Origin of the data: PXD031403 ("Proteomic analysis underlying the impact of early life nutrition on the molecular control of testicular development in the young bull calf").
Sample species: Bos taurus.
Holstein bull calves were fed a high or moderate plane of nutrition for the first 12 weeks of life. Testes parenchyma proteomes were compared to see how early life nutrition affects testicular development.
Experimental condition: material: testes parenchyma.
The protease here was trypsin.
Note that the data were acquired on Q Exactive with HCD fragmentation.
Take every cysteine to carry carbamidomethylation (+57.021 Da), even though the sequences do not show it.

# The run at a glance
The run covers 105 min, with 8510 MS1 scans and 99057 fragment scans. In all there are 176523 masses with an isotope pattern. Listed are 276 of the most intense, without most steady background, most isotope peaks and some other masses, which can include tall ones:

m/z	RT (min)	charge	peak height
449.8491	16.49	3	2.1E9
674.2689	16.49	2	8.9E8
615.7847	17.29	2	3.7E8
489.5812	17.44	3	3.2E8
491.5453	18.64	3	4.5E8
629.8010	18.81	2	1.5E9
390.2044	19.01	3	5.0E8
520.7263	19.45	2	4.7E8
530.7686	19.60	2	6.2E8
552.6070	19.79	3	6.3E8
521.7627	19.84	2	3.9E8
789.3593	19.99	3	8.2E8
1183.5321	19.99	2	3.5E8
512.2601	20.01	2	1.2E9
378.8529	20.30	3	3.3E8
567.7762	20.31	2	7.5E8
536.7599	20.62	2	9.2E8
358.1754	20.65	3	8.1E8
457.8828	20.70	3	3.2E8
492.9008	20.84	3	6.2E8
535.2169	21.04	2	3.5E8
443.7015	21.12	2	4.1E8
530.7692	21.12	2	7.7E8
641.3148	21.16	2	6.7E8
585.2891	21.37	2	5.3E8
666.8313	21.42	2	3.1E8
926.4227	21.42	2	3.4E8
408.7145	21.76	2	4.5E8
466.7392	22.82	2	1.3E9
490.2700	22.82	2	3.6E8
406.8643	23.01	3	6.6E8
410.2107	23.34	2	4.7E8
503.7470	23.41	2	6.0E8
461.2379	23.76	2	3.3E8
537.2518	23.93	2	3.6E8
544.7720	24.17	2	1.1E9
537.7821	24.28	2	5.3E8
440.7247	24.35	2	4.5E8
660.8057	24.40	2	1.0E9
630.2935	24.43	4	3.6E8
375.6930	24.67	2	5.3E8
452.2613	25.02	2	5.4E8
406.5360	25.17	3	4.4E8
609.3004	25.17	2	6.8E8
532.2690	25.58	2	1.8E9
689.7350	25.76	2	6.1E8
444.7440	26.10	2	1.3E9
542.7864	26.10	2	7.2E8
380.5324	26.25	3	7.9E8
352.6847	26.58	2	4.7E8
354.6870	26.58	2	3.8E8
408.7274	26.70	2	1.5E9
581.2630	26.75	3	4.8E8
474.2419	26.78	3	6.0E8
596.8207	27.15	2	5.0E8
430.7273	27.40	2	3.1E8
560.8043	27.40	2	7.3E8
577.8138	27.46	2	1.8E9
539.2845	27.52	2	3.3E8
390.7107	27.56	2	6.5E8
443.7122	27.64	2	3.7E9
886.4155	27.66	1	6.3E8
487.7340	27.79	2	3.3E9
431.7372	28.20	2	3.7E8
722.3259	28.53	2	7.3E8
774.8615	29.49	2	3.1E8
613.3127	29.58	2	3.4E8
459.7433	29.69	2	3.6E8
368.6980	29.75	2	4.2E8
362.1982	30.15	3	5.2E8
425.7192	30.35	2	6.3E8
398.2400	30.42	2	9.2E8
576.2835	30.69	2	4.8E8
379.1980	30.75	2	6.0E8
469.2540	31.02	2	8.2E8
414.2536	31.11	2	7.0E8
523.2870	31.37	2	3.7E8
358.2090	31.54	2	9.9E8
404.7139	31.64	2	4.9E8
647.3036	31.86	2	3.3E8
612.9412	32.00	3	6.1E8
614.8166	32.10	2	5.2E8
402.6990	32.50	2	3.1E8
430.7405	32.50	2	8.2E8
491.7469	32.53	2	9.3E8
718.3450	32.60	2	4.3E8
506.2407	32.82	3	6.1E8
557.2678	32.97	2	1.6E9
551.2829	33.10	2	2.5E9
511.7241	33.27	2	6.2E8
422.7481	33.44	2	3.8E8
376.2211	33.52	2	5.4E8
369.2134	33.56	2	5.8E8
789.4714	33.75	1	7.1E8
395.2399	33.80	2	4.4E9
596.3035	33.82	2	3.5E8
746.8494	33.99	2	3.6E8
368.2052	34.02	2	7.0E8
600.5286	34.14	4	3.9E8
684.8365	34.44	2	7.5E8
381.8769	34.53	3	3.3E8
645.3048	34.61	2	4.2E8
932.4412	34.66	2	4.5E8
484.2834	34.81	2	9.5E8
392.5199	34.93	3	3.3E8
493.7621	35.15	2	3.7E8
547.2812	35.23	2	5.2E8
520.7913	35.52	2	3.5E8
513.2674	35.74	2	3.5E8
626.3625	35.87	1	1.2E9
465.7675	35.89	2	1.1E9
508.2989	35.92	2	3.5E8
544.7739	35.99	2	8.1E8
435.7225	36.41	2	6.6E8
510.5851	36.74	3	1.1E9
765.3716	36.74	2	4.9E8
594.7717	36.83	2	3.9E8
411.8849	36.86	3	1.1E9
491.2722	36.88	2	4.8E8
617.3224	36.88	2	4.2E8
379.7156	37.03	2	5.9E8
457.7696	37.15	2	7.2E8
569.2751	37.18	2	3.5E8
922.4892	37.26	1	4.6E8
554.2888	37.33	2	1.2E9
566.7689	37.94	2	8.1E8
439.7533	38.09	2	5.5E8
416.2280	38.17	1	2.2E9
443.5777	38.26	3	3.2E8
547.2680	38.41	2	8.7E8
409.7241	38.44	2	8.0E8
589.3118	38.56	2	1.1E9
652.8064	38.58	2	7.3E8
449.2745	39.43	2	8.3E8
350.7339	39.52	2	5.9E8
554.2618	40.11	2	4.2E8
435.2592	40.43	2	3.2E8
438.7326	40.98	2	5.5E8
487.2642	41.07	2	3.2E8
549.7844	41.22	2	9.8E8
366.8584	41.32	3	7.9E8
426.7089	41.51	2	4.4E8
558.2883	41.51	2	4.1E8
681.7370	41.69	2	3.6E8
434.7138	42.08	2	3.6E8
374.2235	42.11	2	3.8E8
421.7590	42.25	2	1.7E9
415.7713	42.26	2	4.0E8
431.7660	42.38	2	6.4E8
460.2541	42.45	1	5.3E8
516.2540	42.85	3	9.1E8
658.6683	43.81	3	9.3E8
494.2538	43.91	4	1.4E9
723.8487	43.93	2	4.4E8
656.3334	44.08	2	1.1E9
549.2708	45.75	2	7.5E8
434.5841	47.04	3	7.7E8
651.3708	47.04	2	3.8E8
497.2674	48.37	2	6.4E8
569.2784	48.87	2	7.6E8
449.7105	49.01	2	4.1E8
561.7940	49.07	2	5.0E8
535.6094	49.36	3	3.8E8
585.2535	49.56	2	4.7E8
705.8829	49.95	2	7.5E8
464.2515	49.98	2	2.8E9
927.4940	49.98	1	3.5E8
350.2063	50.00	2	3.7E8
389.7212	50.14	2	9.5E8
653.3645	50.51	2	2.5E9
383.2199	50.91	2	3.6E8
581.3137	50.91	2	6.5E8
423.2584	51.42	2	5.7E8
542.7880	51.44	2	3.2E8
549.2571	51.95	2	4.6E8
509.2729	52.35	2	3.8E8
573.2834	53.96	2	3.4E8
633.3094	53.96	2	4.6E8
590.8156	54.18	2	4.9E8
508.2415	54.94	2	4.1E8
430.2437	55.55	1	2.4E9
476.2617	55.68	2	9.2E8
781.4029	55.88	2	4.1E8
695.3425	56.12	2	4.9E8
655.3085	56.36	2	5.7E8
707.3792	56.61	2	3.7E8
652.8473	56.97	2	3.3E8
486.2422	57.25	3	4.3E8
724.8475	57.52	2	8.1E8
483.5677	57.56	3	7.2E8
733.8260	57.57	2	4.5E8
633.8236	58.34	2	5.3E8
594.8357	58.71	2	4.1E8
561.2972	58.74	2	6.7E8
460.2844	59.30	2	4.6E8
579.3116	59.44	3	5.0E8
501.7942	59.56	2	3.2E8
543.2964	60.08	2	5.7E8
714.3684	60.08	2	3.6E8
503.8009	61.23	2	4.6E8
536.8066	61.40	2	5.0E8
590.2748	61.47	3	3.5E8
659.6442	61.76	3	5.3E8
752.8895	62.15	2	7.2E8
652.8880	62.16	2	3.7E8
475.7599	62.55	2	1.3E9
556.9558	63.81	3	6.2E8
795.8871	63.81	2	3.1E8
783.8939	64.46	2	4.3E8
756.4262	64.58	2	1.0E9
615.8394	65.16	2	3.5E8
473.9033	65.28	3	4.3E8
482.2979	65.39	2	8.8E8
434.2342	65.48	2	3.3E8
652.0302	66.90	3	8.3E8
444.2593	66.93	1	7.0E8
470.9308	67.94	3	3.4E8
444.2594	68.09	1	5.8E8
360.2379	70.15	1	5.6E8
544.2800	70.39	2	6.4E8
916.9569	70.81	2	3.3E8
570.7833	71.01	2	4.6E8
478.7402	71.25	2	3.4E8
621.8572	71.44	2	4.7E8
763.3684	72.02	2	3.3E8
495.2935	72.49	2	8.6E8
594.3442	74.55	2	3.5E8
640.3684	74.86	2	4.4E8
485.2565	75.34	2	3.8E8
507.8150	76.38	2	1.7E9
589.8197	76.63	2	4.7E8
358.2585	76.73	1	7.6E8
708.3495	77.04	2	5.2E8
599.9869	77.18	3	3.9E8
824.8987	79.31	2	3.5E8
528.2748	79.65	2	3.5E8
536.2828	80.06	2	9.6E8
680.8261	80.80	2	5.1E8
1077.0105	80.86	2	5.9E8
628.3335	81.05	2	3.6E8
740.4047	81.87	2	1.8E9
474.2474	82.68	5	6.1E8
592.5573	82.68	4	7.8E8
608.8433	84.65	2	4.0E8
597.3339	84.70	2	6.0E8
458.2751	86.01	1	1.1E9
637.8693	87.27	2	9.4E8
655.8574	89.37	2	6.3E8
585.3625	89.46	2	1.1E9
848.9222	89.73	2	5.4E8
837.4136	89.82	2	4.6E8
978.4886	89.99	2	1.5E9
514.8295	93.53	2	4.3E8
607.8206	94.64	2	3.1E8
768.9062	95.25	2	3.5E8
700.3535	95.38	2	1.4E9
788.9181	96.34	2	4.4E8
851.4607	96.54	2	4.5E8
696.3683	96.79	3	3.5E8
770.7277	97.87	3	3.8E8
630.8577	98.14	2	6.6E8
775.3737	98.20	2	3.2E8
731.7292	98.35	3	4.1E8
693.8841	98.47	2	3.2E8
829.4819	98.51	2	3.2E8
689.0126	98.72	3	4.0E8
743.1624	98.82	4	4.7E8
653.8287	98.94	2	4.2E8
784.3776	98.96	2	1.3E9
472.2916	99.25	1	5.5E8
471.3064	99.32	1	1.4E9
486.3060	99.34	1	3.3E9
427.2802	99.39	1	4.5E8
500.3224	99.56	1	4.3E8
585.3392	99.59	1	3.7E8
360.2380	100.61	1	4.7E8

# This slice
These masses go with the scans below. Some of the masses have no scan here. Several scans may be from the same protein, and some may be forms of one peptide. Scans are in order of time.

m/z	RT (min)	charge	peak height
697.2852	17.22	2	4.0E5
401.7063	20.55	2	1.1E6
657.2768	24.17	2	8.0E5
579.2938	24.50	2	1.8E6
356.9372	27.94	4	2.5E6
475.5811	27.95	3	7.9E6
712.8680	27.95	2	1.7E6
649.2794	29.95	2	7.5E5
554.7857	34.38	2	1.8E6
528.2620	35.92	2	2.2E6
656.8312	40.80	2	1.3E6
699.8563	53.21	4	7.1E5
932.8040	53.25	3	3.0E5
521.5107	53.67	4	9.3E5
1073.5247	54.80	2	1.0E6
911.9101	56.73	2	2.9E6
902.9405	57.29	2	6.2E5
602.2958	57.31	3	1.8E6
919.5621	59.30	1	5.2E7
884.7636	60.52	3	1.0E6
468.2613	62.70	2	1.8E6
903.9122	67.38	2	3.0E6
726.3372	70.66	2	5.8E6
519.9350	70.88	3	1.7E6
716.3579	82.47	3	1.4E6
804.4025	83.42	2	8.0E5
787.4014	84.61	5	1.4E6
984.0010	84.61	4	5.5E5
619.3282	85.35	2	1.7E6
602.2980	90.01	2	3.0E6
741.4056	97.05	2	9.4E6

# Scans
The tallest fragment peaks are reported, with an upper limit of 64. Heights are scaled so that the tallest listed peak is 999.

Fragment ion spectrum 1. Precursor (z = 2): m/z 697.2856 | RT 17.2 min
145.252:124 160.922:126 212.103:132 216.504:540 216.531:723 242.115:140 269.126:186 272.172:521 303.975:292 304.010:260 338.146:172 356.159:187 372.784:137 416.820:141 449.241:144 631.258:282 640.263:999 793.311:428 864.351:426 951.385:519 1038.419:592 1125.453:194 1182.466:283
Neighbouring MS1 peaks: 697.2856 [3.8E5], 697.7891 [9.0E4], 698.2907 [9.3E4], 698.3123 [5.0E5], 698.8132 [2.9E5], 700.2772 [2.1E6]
Rank 1: no peptide assigned

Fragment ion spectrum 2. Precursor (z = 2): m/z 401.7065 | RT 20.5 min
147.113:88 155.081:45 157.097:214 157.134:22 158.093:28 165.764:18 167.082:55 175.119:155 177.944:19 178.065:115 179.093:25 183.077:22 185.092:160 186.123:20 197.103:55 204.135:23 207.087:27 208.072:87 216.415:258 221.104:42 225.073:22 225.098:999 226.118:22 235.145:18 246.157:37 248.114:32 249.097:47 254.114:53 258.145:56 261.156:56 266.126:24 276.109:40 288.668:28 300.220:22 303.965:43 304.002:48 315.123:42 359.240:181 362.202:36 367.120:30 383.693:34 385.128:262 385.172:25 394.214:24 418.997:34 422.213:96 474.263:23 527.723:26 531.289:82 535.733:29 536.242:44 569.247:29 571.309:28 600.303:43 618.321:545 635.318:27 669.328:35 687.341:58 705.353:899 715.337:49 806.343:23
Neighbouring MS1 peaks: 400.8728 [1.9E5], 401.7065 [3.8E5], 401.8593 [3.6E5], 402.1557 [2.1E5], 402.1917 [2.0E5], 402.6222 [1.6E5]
Rank 1: PSSGDLAR
Match confidence: 99%
Source protein: Transmembrane protein 119 (TMEM119, A0ABI0P505)
Peak labels: a2 (157.097), y1-NH3 (158.093), b2-H2O (167.082), y1 (175.119), b2 (185.092), y2 (246.157), b3-H2O (254.114), y3 (359.240), y4 (474.263), y5 (531.289), y6 (618.321), y7-H2O (687.341), y7 (705.353)

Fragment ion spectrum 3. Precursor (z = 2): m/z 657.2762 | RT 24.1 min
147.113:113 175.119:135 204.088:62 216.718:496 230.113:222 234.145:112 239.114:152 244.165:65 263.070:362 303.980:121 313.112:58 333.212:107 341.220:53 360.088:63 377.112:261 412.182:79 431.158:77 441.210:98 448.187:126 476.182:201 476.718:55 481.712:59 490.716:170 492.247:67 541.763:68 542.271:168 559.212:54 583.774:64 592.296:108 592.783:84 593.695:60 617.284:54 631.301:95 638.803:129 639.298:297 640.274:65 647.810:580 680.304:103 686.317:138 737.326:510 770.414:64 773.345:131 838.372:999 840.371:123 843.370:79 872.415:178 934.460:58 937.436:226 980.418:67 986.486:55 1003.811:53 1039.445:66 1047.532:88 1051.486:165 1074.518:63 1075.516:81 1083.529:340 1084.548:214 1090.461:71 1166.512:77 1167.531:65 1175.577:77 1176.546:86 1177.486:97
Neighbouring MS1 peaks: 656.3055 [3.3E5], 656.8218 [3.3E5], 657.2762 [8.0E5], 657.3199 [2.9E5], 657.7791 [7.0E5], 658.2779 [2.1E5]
Rank 1: M(ox)DNVTGGMETSR
Match confidence: 99%
Source protein: Collectin-12 (COLEC12, A6QP79)
Peak labels: y1 (175.119), b2 (263.070), b3-CH4SO (313.112), b3-NH3 (360.088), b3 (377.112), b4-CH4SO (412.182), a4 (448.187), b4 (476.182), y4 (492.247), y6 (680.304), y7 (737.326), y8 (838.372), y9 (937.436), y10 (1051.486), y11 (1166.512)

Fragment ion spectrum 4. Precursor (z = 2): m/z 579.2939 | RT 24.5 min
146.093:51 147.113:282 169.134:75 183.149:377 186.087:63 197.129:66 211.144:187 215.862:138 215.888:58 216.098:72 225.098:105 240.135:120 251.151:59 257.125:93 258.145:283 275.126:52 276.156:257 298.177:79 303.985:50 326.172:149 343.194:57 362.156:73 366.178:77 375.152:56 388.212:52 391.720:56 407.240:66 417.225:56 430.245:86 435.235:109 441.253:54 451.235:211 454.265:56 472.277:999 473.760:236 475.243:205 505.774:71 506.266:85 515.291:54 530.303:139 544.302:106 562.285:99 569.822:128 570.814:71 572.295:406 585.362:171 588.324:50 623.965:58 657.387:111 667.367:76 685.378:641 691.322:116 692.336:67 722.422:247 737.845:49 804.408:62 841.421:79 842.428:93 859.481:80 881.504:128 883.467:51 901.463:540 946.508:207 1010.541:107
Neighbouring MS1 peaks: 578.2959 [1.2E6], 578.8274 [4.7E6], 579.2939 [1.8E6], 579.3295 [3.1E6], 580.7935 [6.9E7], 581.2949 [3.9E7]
Rank 1: AGQPLESDNVK
Match confidence: 99%
Source protein: TBC1 domain family member 24 (TBC1D24, Q29RJ2)
Peak labels: y1 (147.113), b3 (257.125), y3-NH3 (343.194), y8++ (451.235), y4 (475.243), y9-H2O++ (506.266), y5 (562.285), y6 (691.322), y7 (804.408), y8-H2O (883.467), y8 (901.463)

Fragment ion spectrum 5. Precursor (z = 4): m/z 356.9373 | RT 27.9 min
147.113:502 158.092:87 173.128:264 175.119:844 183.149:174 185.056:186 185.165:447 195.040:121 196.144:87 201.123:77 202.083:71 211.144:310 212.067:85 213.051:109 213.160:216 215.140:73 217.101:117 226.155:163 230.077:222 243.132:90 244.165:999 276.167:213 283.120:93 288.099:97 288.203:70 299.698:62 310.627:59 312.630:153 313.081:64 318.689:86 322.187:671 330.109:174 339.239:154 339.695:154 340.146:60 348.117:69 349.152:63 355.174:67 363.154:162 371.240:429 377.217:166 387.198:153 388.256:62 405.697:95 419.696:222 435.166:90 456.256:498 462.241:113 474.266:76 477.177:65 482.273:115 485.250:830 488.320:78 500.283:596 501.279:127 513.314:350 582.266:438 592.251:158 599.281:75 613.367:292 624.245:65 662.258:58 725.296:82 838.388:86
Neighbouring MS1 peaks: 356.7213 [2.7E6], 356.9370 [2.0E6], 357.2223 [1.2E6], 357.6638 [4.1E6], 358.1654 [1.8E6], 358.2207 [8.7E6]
Rank 1: LTHYHEGLPTTR
Match confidence: 99%
Source protein: procollagen-lysine 5-dioxygenase (PLOD3, F1MET0)
Peak labels: y1-NH3 (158.092), y1 (175.119), b2 (215.140), y2 (276.167), y3 (377.217), b7++ (419.696), y4-H2O (456.256), y4 (474.266), b7 (838.388)

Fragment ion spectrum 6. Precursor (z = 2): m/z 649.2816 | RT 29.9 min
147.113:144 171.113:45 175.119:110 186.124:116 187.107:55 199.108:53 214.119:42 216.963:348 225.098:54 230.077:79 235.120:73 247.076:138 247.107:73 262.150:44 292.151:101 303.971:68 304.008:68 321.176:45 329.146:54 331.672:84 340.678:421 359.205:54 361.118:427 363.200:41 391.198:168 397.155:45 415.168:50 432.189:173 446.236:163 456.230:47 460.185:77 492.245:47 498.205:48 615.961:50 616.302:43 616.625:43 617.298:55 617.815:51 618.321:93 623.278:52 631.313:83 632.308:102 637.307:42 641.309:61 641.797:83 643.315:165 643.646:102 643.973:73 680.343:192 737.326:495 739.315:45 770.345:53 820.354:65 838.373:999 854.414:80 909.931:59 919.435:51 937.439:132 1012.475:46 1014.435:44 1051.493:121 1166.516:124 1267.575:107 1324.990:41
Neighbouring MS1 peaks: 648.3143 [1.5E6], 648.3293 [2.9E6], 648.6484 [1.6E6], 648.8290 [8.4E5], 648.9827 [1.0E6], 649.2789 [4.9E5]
Against scan 3, this peptide measures about 15.99 Da lighter. Shared peaks include scan 3's y1, y4, y7, y8, y9, y10 and y11. Shifted by that mass: scan 3's b2 to 247.076, b3 to 361.118, b4 to 460.185.
Rank 1: MDNVTGGMETSR
Match confidence: 99%
Source protein: Collectin-12 (COLEC12, A6QP79)
Peak labels: y1 (175.119), b2 (247.076), y2 (262.150), int DNV (329.146), b3 (361.118), y3 (363.200), a4 (432.189), b4 (460.185), y4 (492.245), y5 (623.278), y7 (737.326), y8-H2O (820.354), y8 (838.373), y9-H2O (919.435), y9 (937.439), y10 (1051.493), y11 (1166.516)

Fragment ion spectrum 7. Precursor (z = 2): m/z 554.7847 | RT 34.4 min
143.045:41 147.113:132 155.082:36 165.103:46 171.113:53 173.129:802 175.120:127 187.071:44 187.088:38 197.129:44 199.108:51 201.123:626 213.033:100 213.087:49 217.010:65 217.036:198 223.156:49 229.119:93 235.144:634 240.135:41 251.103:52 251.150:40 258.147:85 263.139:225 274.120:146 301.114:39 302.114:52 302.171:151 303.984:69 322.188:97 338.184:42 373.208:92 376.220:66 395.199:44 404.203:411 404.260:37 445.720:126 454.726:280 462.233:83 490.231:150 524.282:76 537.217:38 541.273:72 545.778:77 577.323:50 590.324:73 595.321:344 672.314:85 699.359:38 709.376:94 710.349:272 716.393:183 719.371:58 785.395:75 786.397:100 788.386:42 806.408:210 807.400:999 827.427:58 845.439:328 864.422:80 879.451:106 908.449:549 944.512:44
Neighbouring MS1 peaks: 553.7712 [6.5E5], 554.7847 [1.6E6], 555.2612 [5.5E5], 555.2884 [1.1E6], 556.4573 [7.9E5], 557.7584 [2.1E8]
Rank 1: TVTPDASVYR
Match confidence: 99%
Source protein: TBC1 domain family member 24 (TBC1D24, Q29RJ2)
Peak labels: int TP-CO (171.113), a2 (173.129), y1 (175.120), int DA (187.071), int TP (199.108), b2 (201.123), int PD (213.087), int VY-CO (235.144), int ASV-H2O (240.135), int ASV (258.147), int VY (263.139), b3 (302.171), y2 (338.184), y7-H2O++ (395.199), y7++ (404.203), y8-H2O++ (445.720), y8++ (454.726), y4 (524.282), precursor-H2O++ (545.778), y5 (595.321), b7 (672.314), y6 (710.349), y7 (807.400), y8 (908.449)

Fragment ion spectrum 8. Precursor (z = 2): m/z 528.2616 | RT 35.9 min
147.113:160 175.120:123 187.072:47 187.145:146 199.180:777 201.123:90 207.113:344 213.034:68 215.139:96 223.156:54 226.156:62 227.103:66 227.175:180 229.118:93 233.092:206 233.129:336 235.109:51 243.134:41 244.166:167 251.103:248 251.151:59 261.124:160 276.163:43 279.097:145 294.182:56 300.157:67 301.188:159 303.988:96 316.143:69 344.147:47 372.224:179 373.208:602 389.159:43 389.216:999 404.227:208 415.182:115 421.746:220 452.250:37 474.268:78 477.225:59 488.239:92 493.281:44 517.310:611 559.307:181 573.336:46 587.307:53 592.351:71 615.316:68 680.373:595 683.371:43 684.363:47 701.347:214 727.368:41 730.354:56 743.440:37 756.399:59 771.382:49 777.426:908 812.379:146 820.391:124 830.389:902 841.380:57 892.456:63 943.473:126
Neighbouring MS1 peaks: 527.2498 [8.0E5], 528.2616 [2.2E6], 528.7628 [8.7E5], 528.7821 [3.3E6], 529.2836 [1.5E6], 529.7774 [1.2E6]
Rank 1: YDPYLQTR
Match confidence: 99%
Source protein: Elongator complex protein 3 (ELP3, Q2KJ61)
Peak labels: y1 (175.120), a2 (251.103), y2 (276.163), b2 (279.097), y6++ (389.216), y3 (404.227), y4 (517.310), y5 (680.373), y6 (777.426), y7 (892.456)
Likely co-fragmented peptide: LIENVDPEK, 2+, precursor 528.78. Ions: y1 (147.113), b2 (227.175), y3 (373.208), y4 (488.239), y5 (587.307), y6 (701.347), y7 (830.389), y8 (943.473)

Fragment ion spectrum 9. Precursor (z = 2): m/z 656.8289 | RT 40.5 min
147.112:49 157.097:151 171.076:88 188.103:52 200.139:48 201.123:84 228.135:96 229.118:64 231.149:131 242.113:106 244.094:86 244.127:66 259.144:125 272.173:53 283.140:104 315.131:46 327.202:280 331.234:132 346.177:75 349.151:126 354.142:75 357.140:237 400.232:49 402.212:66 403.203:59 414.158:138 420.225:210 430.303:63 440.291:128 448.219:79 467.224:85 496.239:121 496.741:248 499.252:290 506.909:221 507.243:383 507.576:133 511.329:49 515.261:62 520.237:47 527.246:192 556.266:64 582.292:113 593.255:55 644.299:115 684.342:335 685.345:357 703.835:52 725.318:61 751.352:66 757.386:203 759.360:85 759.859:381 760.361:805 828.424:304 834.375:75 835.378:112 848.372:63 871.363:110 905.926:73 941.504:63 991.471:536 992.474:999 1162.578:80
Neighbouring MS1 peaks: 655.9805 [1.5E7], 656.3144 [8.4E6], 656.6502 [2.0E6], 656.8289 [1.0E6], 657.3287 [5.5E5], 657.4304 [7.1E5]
Rank 1: EGANLALEDQPR
Match confidence: 90%
Source protein: tRNA (guanine(26)-N(2))-dimethyltransferase (TRMT1, F6R277)
Peak labels: y2 (272.173), b4-H2O (354.142), y3 (400.232), b5-H2O (467.224), y4 (515.261), b6 (556.266), y5 (644.299), y6 (757.386), y7 (828.424), y8 (941.504)

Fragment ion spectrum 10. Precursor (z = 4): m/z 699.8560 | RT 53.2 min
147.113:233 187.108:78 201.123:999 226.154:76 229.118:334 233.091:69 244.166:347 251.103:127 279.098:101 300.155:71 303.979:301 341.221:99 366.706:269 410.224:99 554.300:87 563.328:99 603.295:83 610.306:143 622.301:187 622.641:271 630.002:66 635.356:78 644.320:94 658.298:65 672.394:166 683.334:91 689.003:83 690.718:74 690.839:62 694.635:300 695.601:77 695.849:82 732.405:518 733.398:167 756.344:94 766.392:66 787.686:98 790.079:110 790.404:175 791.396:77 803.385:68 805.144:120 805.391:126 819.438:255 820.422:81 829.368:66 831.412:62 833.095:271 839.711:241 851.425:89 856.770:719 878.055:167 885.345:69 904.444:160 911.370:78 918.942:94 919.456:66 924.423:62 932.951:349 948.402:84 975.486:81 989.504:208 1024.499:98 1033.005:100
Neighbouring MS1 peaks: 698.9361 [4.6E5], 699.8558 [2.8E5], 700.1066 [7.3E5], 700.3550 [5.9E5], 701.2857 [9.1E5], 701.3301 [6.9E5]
Rank 1: DLAEAHREALSRDQSQGLSPAQAFAK
Match confidence: 90%
Source protein: 26S proteasome non-ATPase regulatory subunit 9 (PSMD9, Q3SZ19)
Peak labels: y1 (147.113), a2 (201.123), b2 (229.118), b3 (300.155), y7++ (366.706), y8++ (410.224), b16+++ (603.295), b17+++ (622.301), b17+++ M+1 (622.641), y6 (635.356), b19+++ (689.003), precursor-NH3++++ (695.601), precursor-NH3++++ M+1 (695.849), y7 (732.405), y21+++ (766.392), y22+++ (790.079), y8 (819.438), b15-H2O++ (831.412), y23+++ (833.095), y24+++ (856.770), b16++ (904.444), b17-NH3++ (924.423), b17++ (932.951), b18++ (989.504), b19-NH3++ (1024.499), b19++ (1033.005)

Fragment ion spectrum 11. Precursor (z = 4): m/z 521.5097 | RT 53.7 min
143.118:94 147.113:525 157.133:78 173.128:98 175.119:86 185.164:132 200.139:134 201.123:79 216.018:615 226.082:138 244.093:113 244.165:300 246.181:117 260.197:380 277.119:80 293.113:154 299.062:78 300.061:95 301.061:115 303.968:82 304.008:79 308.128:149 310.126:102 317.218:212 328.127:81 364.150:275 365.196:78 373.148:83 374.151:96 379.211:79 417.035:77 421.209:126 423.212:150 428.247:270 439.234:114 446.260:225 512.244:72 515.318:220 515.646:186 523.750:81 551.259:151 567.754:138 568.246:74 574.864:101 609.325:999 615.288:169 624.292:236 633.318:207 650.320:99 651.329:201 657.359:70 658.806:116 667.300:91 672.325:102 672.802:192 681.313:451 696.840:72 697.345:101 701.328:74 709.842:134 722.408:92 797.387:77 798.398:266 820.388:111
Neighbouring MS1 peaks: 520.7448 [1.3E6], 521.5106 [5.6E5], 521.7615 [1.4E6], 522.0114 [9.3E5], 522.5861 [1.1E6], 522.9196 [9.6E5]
Rank 1: NLHDALSGHTSNNIYEAVK
Match confidence: 99%
Source protein: Elongator complex protein 3 (ELP3, Q2KJ61)
Peak labels: y1 (147.113), a2 (200.139), y2 (246.181), y3 (317.218), int YEA (364.150), b3 (365.196), y4-H2O (428.247), y4 (446.260), b10++ (523.750), b5 (551.259), y5 (609.325), b12-H2O++ (615.288), b12++ (624.292), b13-NH3++ (672.802), b13++ (681.313), y6 (722.408)

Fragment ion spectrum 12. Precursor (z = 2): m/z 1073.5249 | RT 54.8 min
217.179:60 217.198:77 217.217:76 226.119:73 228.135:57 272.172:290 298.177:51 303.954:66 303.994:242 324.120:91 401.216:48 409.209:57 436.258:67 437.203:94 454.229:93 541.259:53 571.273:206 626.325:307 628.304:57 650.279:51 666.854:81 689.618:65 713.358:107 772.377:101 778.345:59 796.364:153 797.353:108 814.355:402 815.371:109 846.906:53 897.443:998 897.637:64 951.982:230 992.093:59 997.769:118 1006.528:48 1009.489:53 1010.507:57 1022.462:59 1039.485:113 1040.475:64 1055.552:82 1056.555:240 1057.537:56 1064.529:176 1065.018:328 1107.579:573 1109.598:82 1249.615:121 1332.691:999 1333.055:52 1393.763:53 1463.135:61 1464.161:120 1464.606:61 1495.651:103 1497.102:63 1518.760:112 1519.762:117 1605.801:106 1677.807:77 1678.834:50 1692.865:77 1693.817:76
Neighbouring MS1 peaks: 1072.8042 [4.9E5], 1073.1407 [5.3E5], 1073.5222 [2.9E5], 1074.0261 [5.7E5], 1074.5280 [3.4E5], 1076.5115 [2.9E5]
Rank 1: QDPLSSGEPQPLPSSPGAEPR
Match confidence: 99%
Source protein: DNA replication licensing factor MCM4 (MCM4, A0AAA9S1P6)
Peak labels: int PQ (226.119), y2 (272.172), int PLS (298.177), b3-NH3 (324.120), y3 (401.216), int PQPL (436.258), b4-NH3 (437.203), b4 (454.229), b5 (541.259), int PLSSGE (571.273), y6 (626.325), b6 (628.304), y13++ (666.854), y7 (713.358), b8 (814.355), y17++ (846.906), y9 (897.443), y19++ (951.982), y20++ (1009.489), y10 (1010.507), b10-NH3 (1022.462), b10 (1039.485), precursor-H2O++ (1064.529), precursor-NH3++ (1065.018), y11 (1107.579), b12 (1249.615), y13 (1332.691), y15 (1518.760), y15 M+1 (1519.762), y16 (1605.801)

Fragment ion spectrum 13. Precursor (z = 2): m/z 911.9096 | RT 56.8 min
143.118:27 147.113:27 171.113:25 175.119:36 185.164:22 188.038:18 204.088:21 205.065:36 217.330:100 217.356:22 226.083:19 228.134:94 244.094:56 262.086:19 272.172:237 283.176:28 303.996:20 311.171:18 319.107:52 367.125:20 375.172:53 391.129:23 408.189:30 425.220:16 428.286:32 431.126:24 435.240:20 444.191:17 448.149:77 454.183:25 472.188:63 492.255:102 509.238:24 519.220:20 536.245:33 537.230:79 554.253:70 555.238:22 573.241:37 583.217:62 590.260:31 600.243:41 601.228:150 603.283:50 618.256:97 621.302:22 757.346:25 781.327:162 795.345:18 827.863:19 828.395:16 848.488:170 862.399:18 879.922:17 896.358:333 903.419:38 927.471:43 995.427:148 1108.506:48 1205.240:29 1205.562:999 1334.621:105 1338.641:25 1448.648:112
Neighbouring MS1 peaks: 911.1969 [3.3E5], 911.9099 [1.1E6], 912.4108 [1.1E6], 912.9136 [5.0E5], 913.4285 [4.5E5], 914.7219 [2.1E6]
Rank 1: GIGM(ox)NEPLVDCEGYPR
Match confidence: 99%
Source protein: 26S proteasome non-ATPase regulatory subunit 9 (PSMD9, Q3SZ19)
Peak labels: a2 (143.118), b2 (171.113), y1 (175.119), int GM(ox) (205.065), int NE-H2O (226.083), b3 (228.134), int NE (244.094), int M(ox)N (262.086), y2 (272.172), b4-CH4SO (311.171), int GM(ox)N (319.107), b4 (375.172), int M(ox)NE (391.129), y3 (435.240), int GM(ox)NE (448.149), b5-NH3 (472.188), y4 (492.255), b6-CH4SO (554.253), a6 (590.260), b6-H2O (600.243), b6-NH3 (601.228), y10++ (603.283), b6 (618.256), y5 (621.302), y6 (781.327), b8 (828.395), y7 (896.358), b9 (927.471), y8 (995.427), y9 (1108.506), y10 (1205.562), y11 (1334.621), y12 (1448.648)

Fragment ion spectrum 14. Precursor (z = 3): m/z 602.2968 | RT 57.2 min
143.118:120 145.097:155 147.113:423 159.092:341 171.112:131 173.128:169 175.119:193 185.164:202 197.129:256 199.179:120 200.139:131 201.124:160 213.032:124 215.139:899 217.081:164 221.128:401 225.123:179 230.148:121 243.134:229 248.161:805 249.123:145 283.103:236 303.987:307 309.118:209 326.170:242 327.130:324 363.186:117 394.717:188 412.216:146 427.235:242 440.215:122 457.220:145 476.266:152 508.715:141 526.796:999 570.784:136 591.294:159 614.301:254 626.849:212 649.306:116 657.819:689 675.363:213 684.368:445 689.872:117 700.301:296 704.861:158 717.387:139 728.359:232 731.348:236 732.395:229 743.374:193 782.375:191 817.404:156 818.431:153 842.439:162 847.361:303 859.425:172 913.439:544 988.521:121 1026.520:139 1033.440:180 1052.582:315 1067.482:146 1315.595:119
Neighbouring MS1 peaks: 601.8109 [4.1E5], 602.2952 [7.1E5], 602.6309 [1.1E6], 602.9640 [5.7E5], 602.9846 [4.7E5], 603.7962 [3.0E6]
Rank 1: ELTFSSNIGQHDLDTK
Match confidence: 99%
Source protein: Translation initiation factor IF-3, mitochondrial (MTIF3, Q32KZ1)
Peak labels: y1 (147.113), a2 (215.139), b2-H2O (225.123), y2-H2O (230.148), b2 (243.134), y2 (248.161), b3-H2O (326.170), y3 (363.186), y8++ (457.220), y4 (476.266), y10++ (570.784), y5 (591.294), y11++ (614.301), y12-NH3++ (649.306), y12++ (657.819), y6 (728.359), y13++ (731.348), y8 (913.439), y9 (1026.520)

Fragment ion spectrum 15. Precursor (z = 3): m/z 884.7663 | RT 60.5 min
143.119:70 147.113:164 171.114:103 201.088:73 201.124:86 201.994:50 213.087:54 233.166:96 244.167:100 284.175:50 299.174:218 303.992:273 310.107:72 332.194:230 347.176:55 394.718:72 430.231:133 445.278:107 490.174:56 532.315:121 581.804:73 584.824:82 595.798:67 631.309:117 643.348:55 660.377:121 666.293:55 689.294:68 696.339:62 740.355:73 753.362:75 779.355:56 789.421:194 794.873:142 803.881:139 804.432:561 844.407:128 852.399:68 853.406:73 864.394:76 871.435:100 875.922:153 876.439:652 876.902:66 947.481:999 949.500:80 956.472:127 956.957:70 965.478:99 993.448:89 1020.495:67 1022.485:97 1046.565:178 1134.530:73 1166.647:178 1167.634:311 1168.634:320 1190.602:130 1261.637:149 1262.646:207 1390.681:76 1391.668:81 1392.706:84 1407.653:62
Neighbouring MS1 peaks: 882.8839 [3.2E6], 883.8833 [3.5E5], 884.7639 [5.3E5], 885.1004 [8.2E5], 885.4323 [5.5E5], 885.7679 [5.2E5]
Rank 1: GLQVDLHSDGPAAEDTVASEQSLGQK
Match confidence: 99%
Source protein: DNA replication licensing factor MCM4 (MCM4, A0AAA9S1P6)
Peak labels: a2 (143.119), y1 (147.113), b2 (171.114), int AE (201.088), int TV (201.124), b3 (299.174), y3 (332.194), y4 (445.278), y5 (532.315), b12++ (595.798), b13++ (631.309), y6-NH3 (643.348), y6 (660.377), y13++ (696.339), b15++ (753.362), y7 (789.421), b16-H2O++ (794.873), b16++ (803.881), y17++ (844.407), b17++ (853.406), y8 (876.439), y9 (947.481), b9 (965.478), b10 (1022.485), y10 (1046.565), b12 (1190.602), b13 (1261.637), y12 (1262.646), b14 (1390.681), y13 (1391.668)

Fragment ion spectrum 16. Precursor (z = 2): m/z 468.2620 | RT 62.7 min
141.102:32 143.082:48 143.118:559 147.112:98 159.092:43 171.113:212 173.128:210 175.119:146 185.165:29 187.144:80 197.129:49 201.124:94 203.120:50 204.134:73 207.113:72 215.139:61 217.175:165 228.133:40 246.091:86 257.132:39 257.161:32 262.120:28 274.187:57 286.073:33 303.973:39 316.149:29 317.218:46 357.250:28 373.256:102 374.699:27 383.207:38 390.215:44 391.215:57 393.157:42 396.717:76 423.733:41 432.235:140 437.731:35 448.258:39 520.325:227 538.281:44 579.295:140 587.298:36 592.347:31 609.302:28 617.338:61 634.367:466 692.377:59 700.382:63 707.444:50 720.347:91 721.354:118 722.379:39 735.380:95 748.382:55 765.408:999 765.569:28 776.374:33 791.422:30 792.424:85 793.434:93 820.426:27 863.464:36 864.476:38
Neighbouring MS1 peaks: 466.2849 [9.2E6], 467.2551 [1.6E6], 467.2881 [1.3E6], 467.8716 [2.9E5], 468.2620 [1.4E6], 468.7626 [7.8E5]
Rank 1: AVMNFVVR
Match confidence: 99%
Source protein: procollagen-lysine 5-dioxygenase (PLOD3, F1MET0)
Peak labels: a2 (143.118), b2 (171.113), y1 (175.119), int MN (246.091), y2-NH3 (257.161), int NF (262.120), y2 (274.187), y3 (373.256), y6-NH3++ (374.699), y6++ (383.207), int MNF (393.157), y4 (520.325), y5-NH3 (617.338), y5 (634.367), y6-NH3 (748.382), y6 (765.408), y7 (864.476)

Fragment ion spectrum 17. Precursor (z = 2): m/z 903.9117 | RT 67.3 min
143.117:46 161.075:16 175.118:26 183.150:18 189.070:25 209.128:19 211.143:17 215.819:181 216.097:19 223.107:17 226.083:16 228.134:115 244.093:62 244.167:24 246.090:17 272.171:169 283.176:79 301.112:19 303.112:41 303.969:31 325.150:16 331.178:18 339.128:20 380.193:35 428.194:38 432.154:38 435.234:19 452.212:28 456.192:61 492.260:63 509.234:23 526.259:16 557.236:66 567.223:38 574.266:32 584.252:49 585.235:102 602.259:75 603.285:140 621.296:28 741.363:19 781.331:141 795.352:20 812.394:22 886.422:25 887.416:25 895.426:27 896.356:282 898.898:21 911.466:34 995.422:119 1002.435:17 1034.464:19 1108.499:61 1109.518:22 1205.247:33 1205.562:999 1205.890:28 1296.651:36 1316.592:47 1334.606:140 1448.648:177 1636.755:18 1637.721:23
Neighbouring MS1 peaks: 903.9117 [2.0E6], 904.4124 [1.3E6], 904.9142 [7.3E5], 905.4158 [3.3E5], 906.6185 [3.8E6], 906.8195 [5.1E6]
Relative to scan 13, this peptide measures about 16.00 Da lighter. The peaks in common include scan 13's y6, y7, y8, y9, y10, y10++, y11 and y12. Moved by the same mass: that scan's b6 to 602.259, b8 to 812.394, b9 to 911.466.
Rank 1: GIGMNEPLVDCEGYPR
Match confidence: 99%
Source protein: 26S proteasome non-ATPase regulatory subunit 9 (PSMD9, Q3SZ19)
Peak labels: a2 (143.117), int GM-CO (161.075), y1 (175.118), int PL-CO (183.150), int GM (189.070), int PL (211.143), int NE-CO (216.097), int NE-H2O (226.083), b3 (228.134), int NE (244.093), int MN (246.090), y2 (272.171), int GMN (303.112), int GMNE (432.154), y3 (435.234), b5-NH3 (456.192), y4 (492.260), a6 (574.266), b6-H2O (584.252), b6-NH3 (585.235), b6 (602.259), y10++ (603.285), y5 (621.296), y6 (781.331), b8 (812.394), y7 (896.356), b9 (911.466), y8 (995.422), y9 (1108.499), y10 (1205.562), y11-H2O (1316.592), y11 (1334.606), y12 (1448.648)

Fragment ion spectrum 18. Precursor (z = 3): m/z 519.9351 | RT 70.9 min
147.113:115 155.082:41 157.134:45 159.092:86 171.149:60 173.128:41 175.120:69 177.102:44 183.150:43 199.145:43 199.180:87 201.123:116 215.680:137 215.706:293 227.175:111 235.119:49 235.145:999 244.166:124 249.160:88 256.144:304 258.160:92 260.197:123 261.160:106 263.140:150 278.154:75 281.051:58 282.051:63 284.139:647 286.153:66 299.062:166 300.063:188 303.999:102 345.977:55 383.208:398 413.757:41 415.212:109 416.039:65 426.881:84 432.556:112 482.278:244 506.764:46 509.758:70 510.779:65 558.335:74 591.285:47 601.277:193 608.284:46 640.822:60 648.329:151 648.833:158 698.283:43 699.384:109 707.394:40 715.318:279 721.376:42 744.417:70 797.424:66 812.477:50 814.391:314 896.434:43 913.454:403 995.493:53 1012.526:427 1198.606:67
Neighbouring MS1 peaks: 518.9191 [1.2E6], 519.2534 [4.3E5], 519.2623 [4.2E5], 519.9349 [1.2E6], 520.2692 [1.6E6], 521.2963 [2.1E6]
Rank 1: YVPWVVVNGEHMK
Match confidence: 99%
Source protein: Gamma-interferon-inducible lysosomal thiol reductase (IFI30, A6QPN6)
Peak labels: y1 (147.113), immonium W (159.092), int VV-CO (171.149), int VV (199.145), a2 (235.145), int PW-CO (256.144), int WV-CO (258.160), b2 (263.140), y2 (278.154), int PW (284.139), int WV (286.153), int VPW (383.208), y3 (415.212), y11+++ (432.556), int VPWV (482.278), y9++ (506.764), y10-NH3++ (591.285), y5 (601.277), b11++ (640.822), y11++ (648.329), y11++ M+1 (648.833), y6-NH3 (698.283), y6 (715.318), b6 (744.417), y7 (814.391), y8-NH3 (896.434), y8 (913.454), y9-NH3 (995.493), y9 (1012.526), y10 (1198.606)

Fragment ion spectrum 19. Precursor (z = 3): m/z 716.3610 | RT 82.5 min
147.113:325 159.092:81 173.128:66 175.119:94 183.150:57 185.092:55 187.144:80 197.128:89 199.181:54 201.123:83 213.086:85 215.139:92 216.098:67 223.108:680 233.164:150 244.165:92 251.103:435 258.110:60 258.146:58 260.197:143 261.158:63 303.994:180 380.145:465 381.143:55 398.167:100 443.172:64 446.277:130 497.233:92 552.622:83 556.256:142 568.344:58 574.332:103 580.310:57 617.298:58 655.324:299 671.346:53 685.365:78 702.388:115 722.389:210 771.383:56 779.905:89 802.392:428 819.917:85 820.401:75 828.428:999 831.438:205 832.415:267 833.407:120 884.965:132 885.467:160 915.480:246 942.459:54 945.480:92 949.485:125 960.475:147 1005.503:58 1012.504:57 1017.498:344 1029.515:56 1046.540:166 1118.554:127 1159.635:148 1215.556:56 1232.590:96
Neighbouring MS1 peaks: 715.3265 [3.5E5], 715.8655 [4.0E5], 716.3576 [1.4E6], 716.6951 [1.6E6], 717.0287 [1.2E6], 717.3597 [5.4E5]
Rank 1: MSSHLVFINTGEEQQWIK
Match confidence: 99%
Source protein: Collectin-12 (COLEC12, A6QP79)
Peak labels: y1 (147.113), immonium W (159.092), b4-H2O++ (213.086), y2 (260.197), b4 (443.172), y3 (446.277), b5 (556.256), y4 (574.332), b6 (655.324), y5-NH3 (685.365), y5 (702.388), b7 (802.392), y6 (831.438), b8 (915.480), y7-H2O (942.459), y7 (960.475), b9-NH3 (1012.504), y8 (1017.498), b9 (1029.515), y9 (1118.554), y10-NH3 (1215.556), y10 (1232.590)

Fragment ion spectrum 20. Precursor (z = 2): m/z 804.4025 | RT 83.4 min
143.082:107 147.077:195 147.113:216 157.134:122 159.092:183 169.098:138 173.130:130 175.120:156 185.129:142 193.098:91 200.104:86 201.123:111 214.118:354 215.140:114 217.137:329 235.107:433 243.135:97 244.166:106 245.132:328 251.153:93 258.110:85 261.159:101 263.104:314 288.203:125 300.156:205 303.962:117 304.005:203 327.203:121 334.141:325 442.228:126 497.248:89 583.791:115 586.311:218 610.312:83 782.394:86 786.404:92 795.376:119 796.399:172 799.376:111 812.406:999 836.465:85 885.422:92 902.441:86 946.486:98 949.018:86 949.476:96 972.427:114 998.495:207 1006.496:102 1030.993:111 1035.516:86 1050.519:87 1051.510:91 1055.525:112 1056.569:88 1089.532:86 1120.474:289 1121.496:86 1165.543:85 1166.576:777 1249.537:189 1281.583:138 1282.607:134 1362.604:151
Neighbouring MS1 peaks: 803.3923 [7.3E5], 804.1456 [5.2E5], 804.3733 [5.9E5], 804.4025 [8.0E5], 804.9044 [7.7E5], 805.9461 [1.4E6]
Rank 1: AAALDPAWPEPWQR
Match confidence: 99%
Source protein: Tetratricopeptide repeat protein 5 (TTC5, Q0P5H9)
Peak labels: b2 (143.082), immonium W (159.092), y1 (175.120), b3 (214.118), int ALD (300.156), b4 (327.203), b5 (442.228), y9++ (583.791), y4 (586.311), b7 (610.312), y6-NH3 (795.376), b8 (796.399), y6 (812.406), y7 (998.495), y8-H2O (1051.510), y9 (1166.576), y10 (1281.583)

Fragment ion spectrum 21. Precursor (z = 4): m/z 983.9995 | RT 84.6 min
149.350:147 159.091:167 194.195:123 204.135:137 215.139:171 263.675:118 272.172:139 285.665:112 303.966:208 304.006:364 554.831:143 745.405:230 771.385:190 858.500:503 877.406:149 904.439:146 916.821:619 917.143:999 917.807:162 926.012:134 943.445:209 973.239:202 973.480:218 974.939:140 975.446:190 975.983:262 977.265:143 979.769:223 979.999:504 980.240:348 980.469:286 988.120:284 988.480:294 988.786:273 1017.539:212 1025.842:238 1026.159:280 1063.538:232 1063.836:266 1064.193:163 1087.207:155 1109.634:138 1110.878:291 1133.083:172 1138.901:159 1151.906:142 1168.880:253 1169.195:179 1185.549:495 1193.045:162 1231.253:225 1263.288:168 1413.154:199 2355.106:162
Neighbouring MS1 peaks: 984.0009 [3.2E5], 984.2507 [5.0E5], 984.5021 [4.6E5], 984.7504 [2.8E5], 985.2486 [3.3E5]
Rank 1: AFSEVPDRAPDGRPEETLDSSQQLQAHILAATQNLK
Match confidence: 90%
Source protein: Transmembrane protein 119 (TMEM119, A0ABI0P505)
Peak labels: y10++ (554.831), y8 (858.500), b16++ (877.406), y25+++ (916.821), y17++ (926.012), b9 (973.480), b27+++ (988.120), b28+++ (1025.842), b29+++ (1063.538), b30+++ (1087.207), b31+++ (1110.878), b11 (1185.549), b22++ (1193.045), b26++ (1413.154)

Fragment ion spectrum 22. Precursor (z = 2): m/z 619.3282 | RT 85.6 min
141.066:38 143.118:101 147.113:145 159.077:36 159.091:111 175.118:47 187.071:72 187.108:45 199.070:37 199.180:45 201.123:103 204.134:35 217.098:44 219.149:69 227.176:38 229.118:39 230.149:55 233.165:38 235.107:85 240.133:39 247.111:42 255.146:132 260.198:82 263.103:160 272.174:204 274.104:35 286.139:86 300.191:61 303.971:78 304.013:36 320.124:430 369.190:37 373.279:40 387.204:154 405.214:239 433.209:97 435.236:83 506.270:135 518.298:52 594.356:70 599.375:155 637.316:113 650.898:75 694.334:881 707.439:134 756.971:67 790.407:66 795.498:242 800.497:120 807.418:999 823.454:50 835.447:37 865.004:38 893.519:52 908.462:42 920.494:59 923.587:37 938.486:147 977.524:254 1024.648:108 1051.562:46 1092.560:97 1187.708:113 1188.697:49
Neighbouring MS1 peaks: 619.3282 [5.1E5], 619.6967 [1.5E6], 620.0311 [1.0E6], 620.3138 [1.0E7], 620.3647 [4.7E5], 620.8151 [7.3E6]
Rank 1: WLDGTLLEYK
Match confidence: 90%
Source protein: Collectin-12 (COLEC12, A6QP79)
Peak labels: y1 (147.113), immonium W (159.091), a2 (272.174), a3 (387.204), y7 (823.454), y8 (938.486), y9 (1051.562)
Likely co-fragmented peptide: FDGILGMAYPR, 2+, precursor 620.31. Ions: y1 (175.118), b2 (263.103), b3 (320.124), b4 (433.209), y3 (435.236), y4 (506.270), y5 (637.316), y6 (694.334), y7 (807.418), y9 (977.524)

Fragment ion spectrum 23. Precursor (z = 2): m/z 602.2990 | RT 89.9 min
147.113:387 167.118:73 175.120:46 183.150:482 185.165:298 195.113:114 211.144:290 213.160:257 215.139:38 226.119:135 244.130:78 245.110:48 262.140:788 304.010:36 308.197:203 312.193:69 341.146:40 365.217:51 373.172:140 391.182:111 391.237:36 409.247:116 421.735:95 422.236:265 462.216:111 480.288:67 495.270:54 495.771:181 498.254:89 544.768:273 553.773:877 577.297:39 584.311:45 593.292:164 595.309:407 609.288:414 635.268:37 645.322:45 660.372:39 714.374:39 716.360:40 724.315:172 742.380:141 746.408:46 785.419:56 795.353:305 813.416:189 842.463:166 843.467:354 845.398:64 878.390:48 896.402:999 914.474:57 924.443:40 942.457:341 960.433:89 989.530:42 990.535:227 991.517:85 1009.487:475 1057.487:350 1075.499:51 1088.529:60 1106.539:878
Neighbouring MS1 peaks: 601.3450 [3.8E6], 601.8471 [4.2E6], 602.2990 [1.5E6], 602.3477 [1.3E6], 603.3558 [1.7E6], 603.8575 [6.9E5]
Rank 1: unassigned

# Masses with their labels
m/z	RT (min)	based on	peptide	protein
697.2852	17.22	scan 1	not assigned	-
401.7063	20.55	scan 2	PSSGDLAR	TMEM119
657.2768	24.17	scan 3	M(ox)DNVTGGMETSR	COLEC12
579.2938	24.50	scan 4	AGQPLESDNVK	TBC1D24
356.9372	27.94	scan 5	LTHYHEGLPTTR	PLOD3
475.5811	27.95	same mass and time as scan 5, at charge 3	LTHYHEGLPTTR	PLOD3
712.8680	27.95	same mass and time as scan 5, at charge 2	LTHYHEGLPTTR	PLOD3
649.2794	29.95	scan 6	MDNVTGGMETSR	COLEC12
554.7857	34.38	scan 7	TVTPDASVYR	TBC1D24
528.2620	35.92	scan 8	YDPYLQTR	ELP3
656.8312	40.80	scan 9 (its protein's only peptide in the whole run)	EGANLALEDQPR	TRMT1 (rests on one peptide)
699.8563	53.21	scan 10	DLAEAHREALSRDQSQGLSPAQAFAK	PSMD9
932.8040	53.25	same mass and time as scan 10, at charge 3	DLAEAHREALSRDQSQGLSPAQAFAK	PSMD9
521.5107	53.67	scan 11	NLHDALSGHTSNNIYEAVK	ELP3
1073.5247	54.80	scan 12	QDPLSSGEPQPLPSSPGAEPR	MCM4
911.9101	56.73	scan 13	GIGM(ox)NEPLVDCEGYPR	PSMD9
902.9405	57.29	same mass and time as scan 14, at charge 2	ELTFSSNIGQHDLDTK	MTIF3
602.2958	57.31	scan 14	ELTFSSNIGQHDLDTK	MTIF3
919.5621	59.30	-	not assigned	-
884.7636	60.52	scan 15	GLQVDLHSDGPAAEDTVASEQSLGQK	MCM4
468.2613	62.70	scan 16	AVMNFVVR	PLOD3
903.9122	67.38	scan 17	GIGMNEPLVDCEGYPR	PSMD9
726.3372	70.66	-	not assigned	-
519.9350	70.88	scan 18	YVPWVVVNGEHMK	IFI30
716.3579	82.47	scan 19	MSSHLVFINTGEEQQWIK	COLEC12
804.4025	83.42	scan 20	AAALDPAWPEPWQR	TTC5
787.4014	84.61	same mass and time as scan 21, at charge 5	AFSEVPDRAPDGRPEETLDSSQQLQAHILAATQNLK	TMEM119
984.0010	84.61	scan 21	AFSEVPDRAPDGRPEETLDSSQQLQAHILAATQNLK	TMEM119
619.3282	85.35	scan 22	WLDGTLLEYK	COLEC12
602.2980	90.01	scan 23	not assigned	-
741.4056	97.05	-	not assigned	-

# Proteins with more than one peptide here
- Scans 2 and 21: 2 peptides of Transmembrane protein 119 (TMEM119, A0ABI0P505). These scans cover residues 163-198 and 205-212 of its 302 residues.
- Scans 3, 6, 19 and 22: 3 peptides of Collectin-12 (COLEC12, A6QP79). These scans cover residues 65-76, 638-655 and 679-688 of its 742 residues.
- Scans 4 and 7: 2 peptides of TBC1 domain family member 24 (TBC1D24, Q29RJ2). These scans cover residues 66-75 and 256-266 of its 516 residues.
- Scans 5 and 16: 2 peptides of procollagen-lysine 5-dioxygenase (PLOD3, F1MET0). These scans cover residues 661-668 and 728-739 of its 751 residues.
- Scans 8 and 11: 2 peptides of Elongator complex protein 3 (ELP3, Q2KJ61). These scans cover residues 142-149 and 188-206 of its 547 residues.
- Scans 10, 13 and 17: 2 peptides of 26S proteasome non-ATPase regulatory subunit 9 (PSMD9, Q3SZ19). These scans cover residues 49-64 and 111-136 of its 221 residues.
- Scans 12 and 15: 2 peptides of DNA replication licensing factor MCM4 (MCM4, A0AAA9S1P6). These scans cover residues 72-92 and 146-171 of its 885 residues.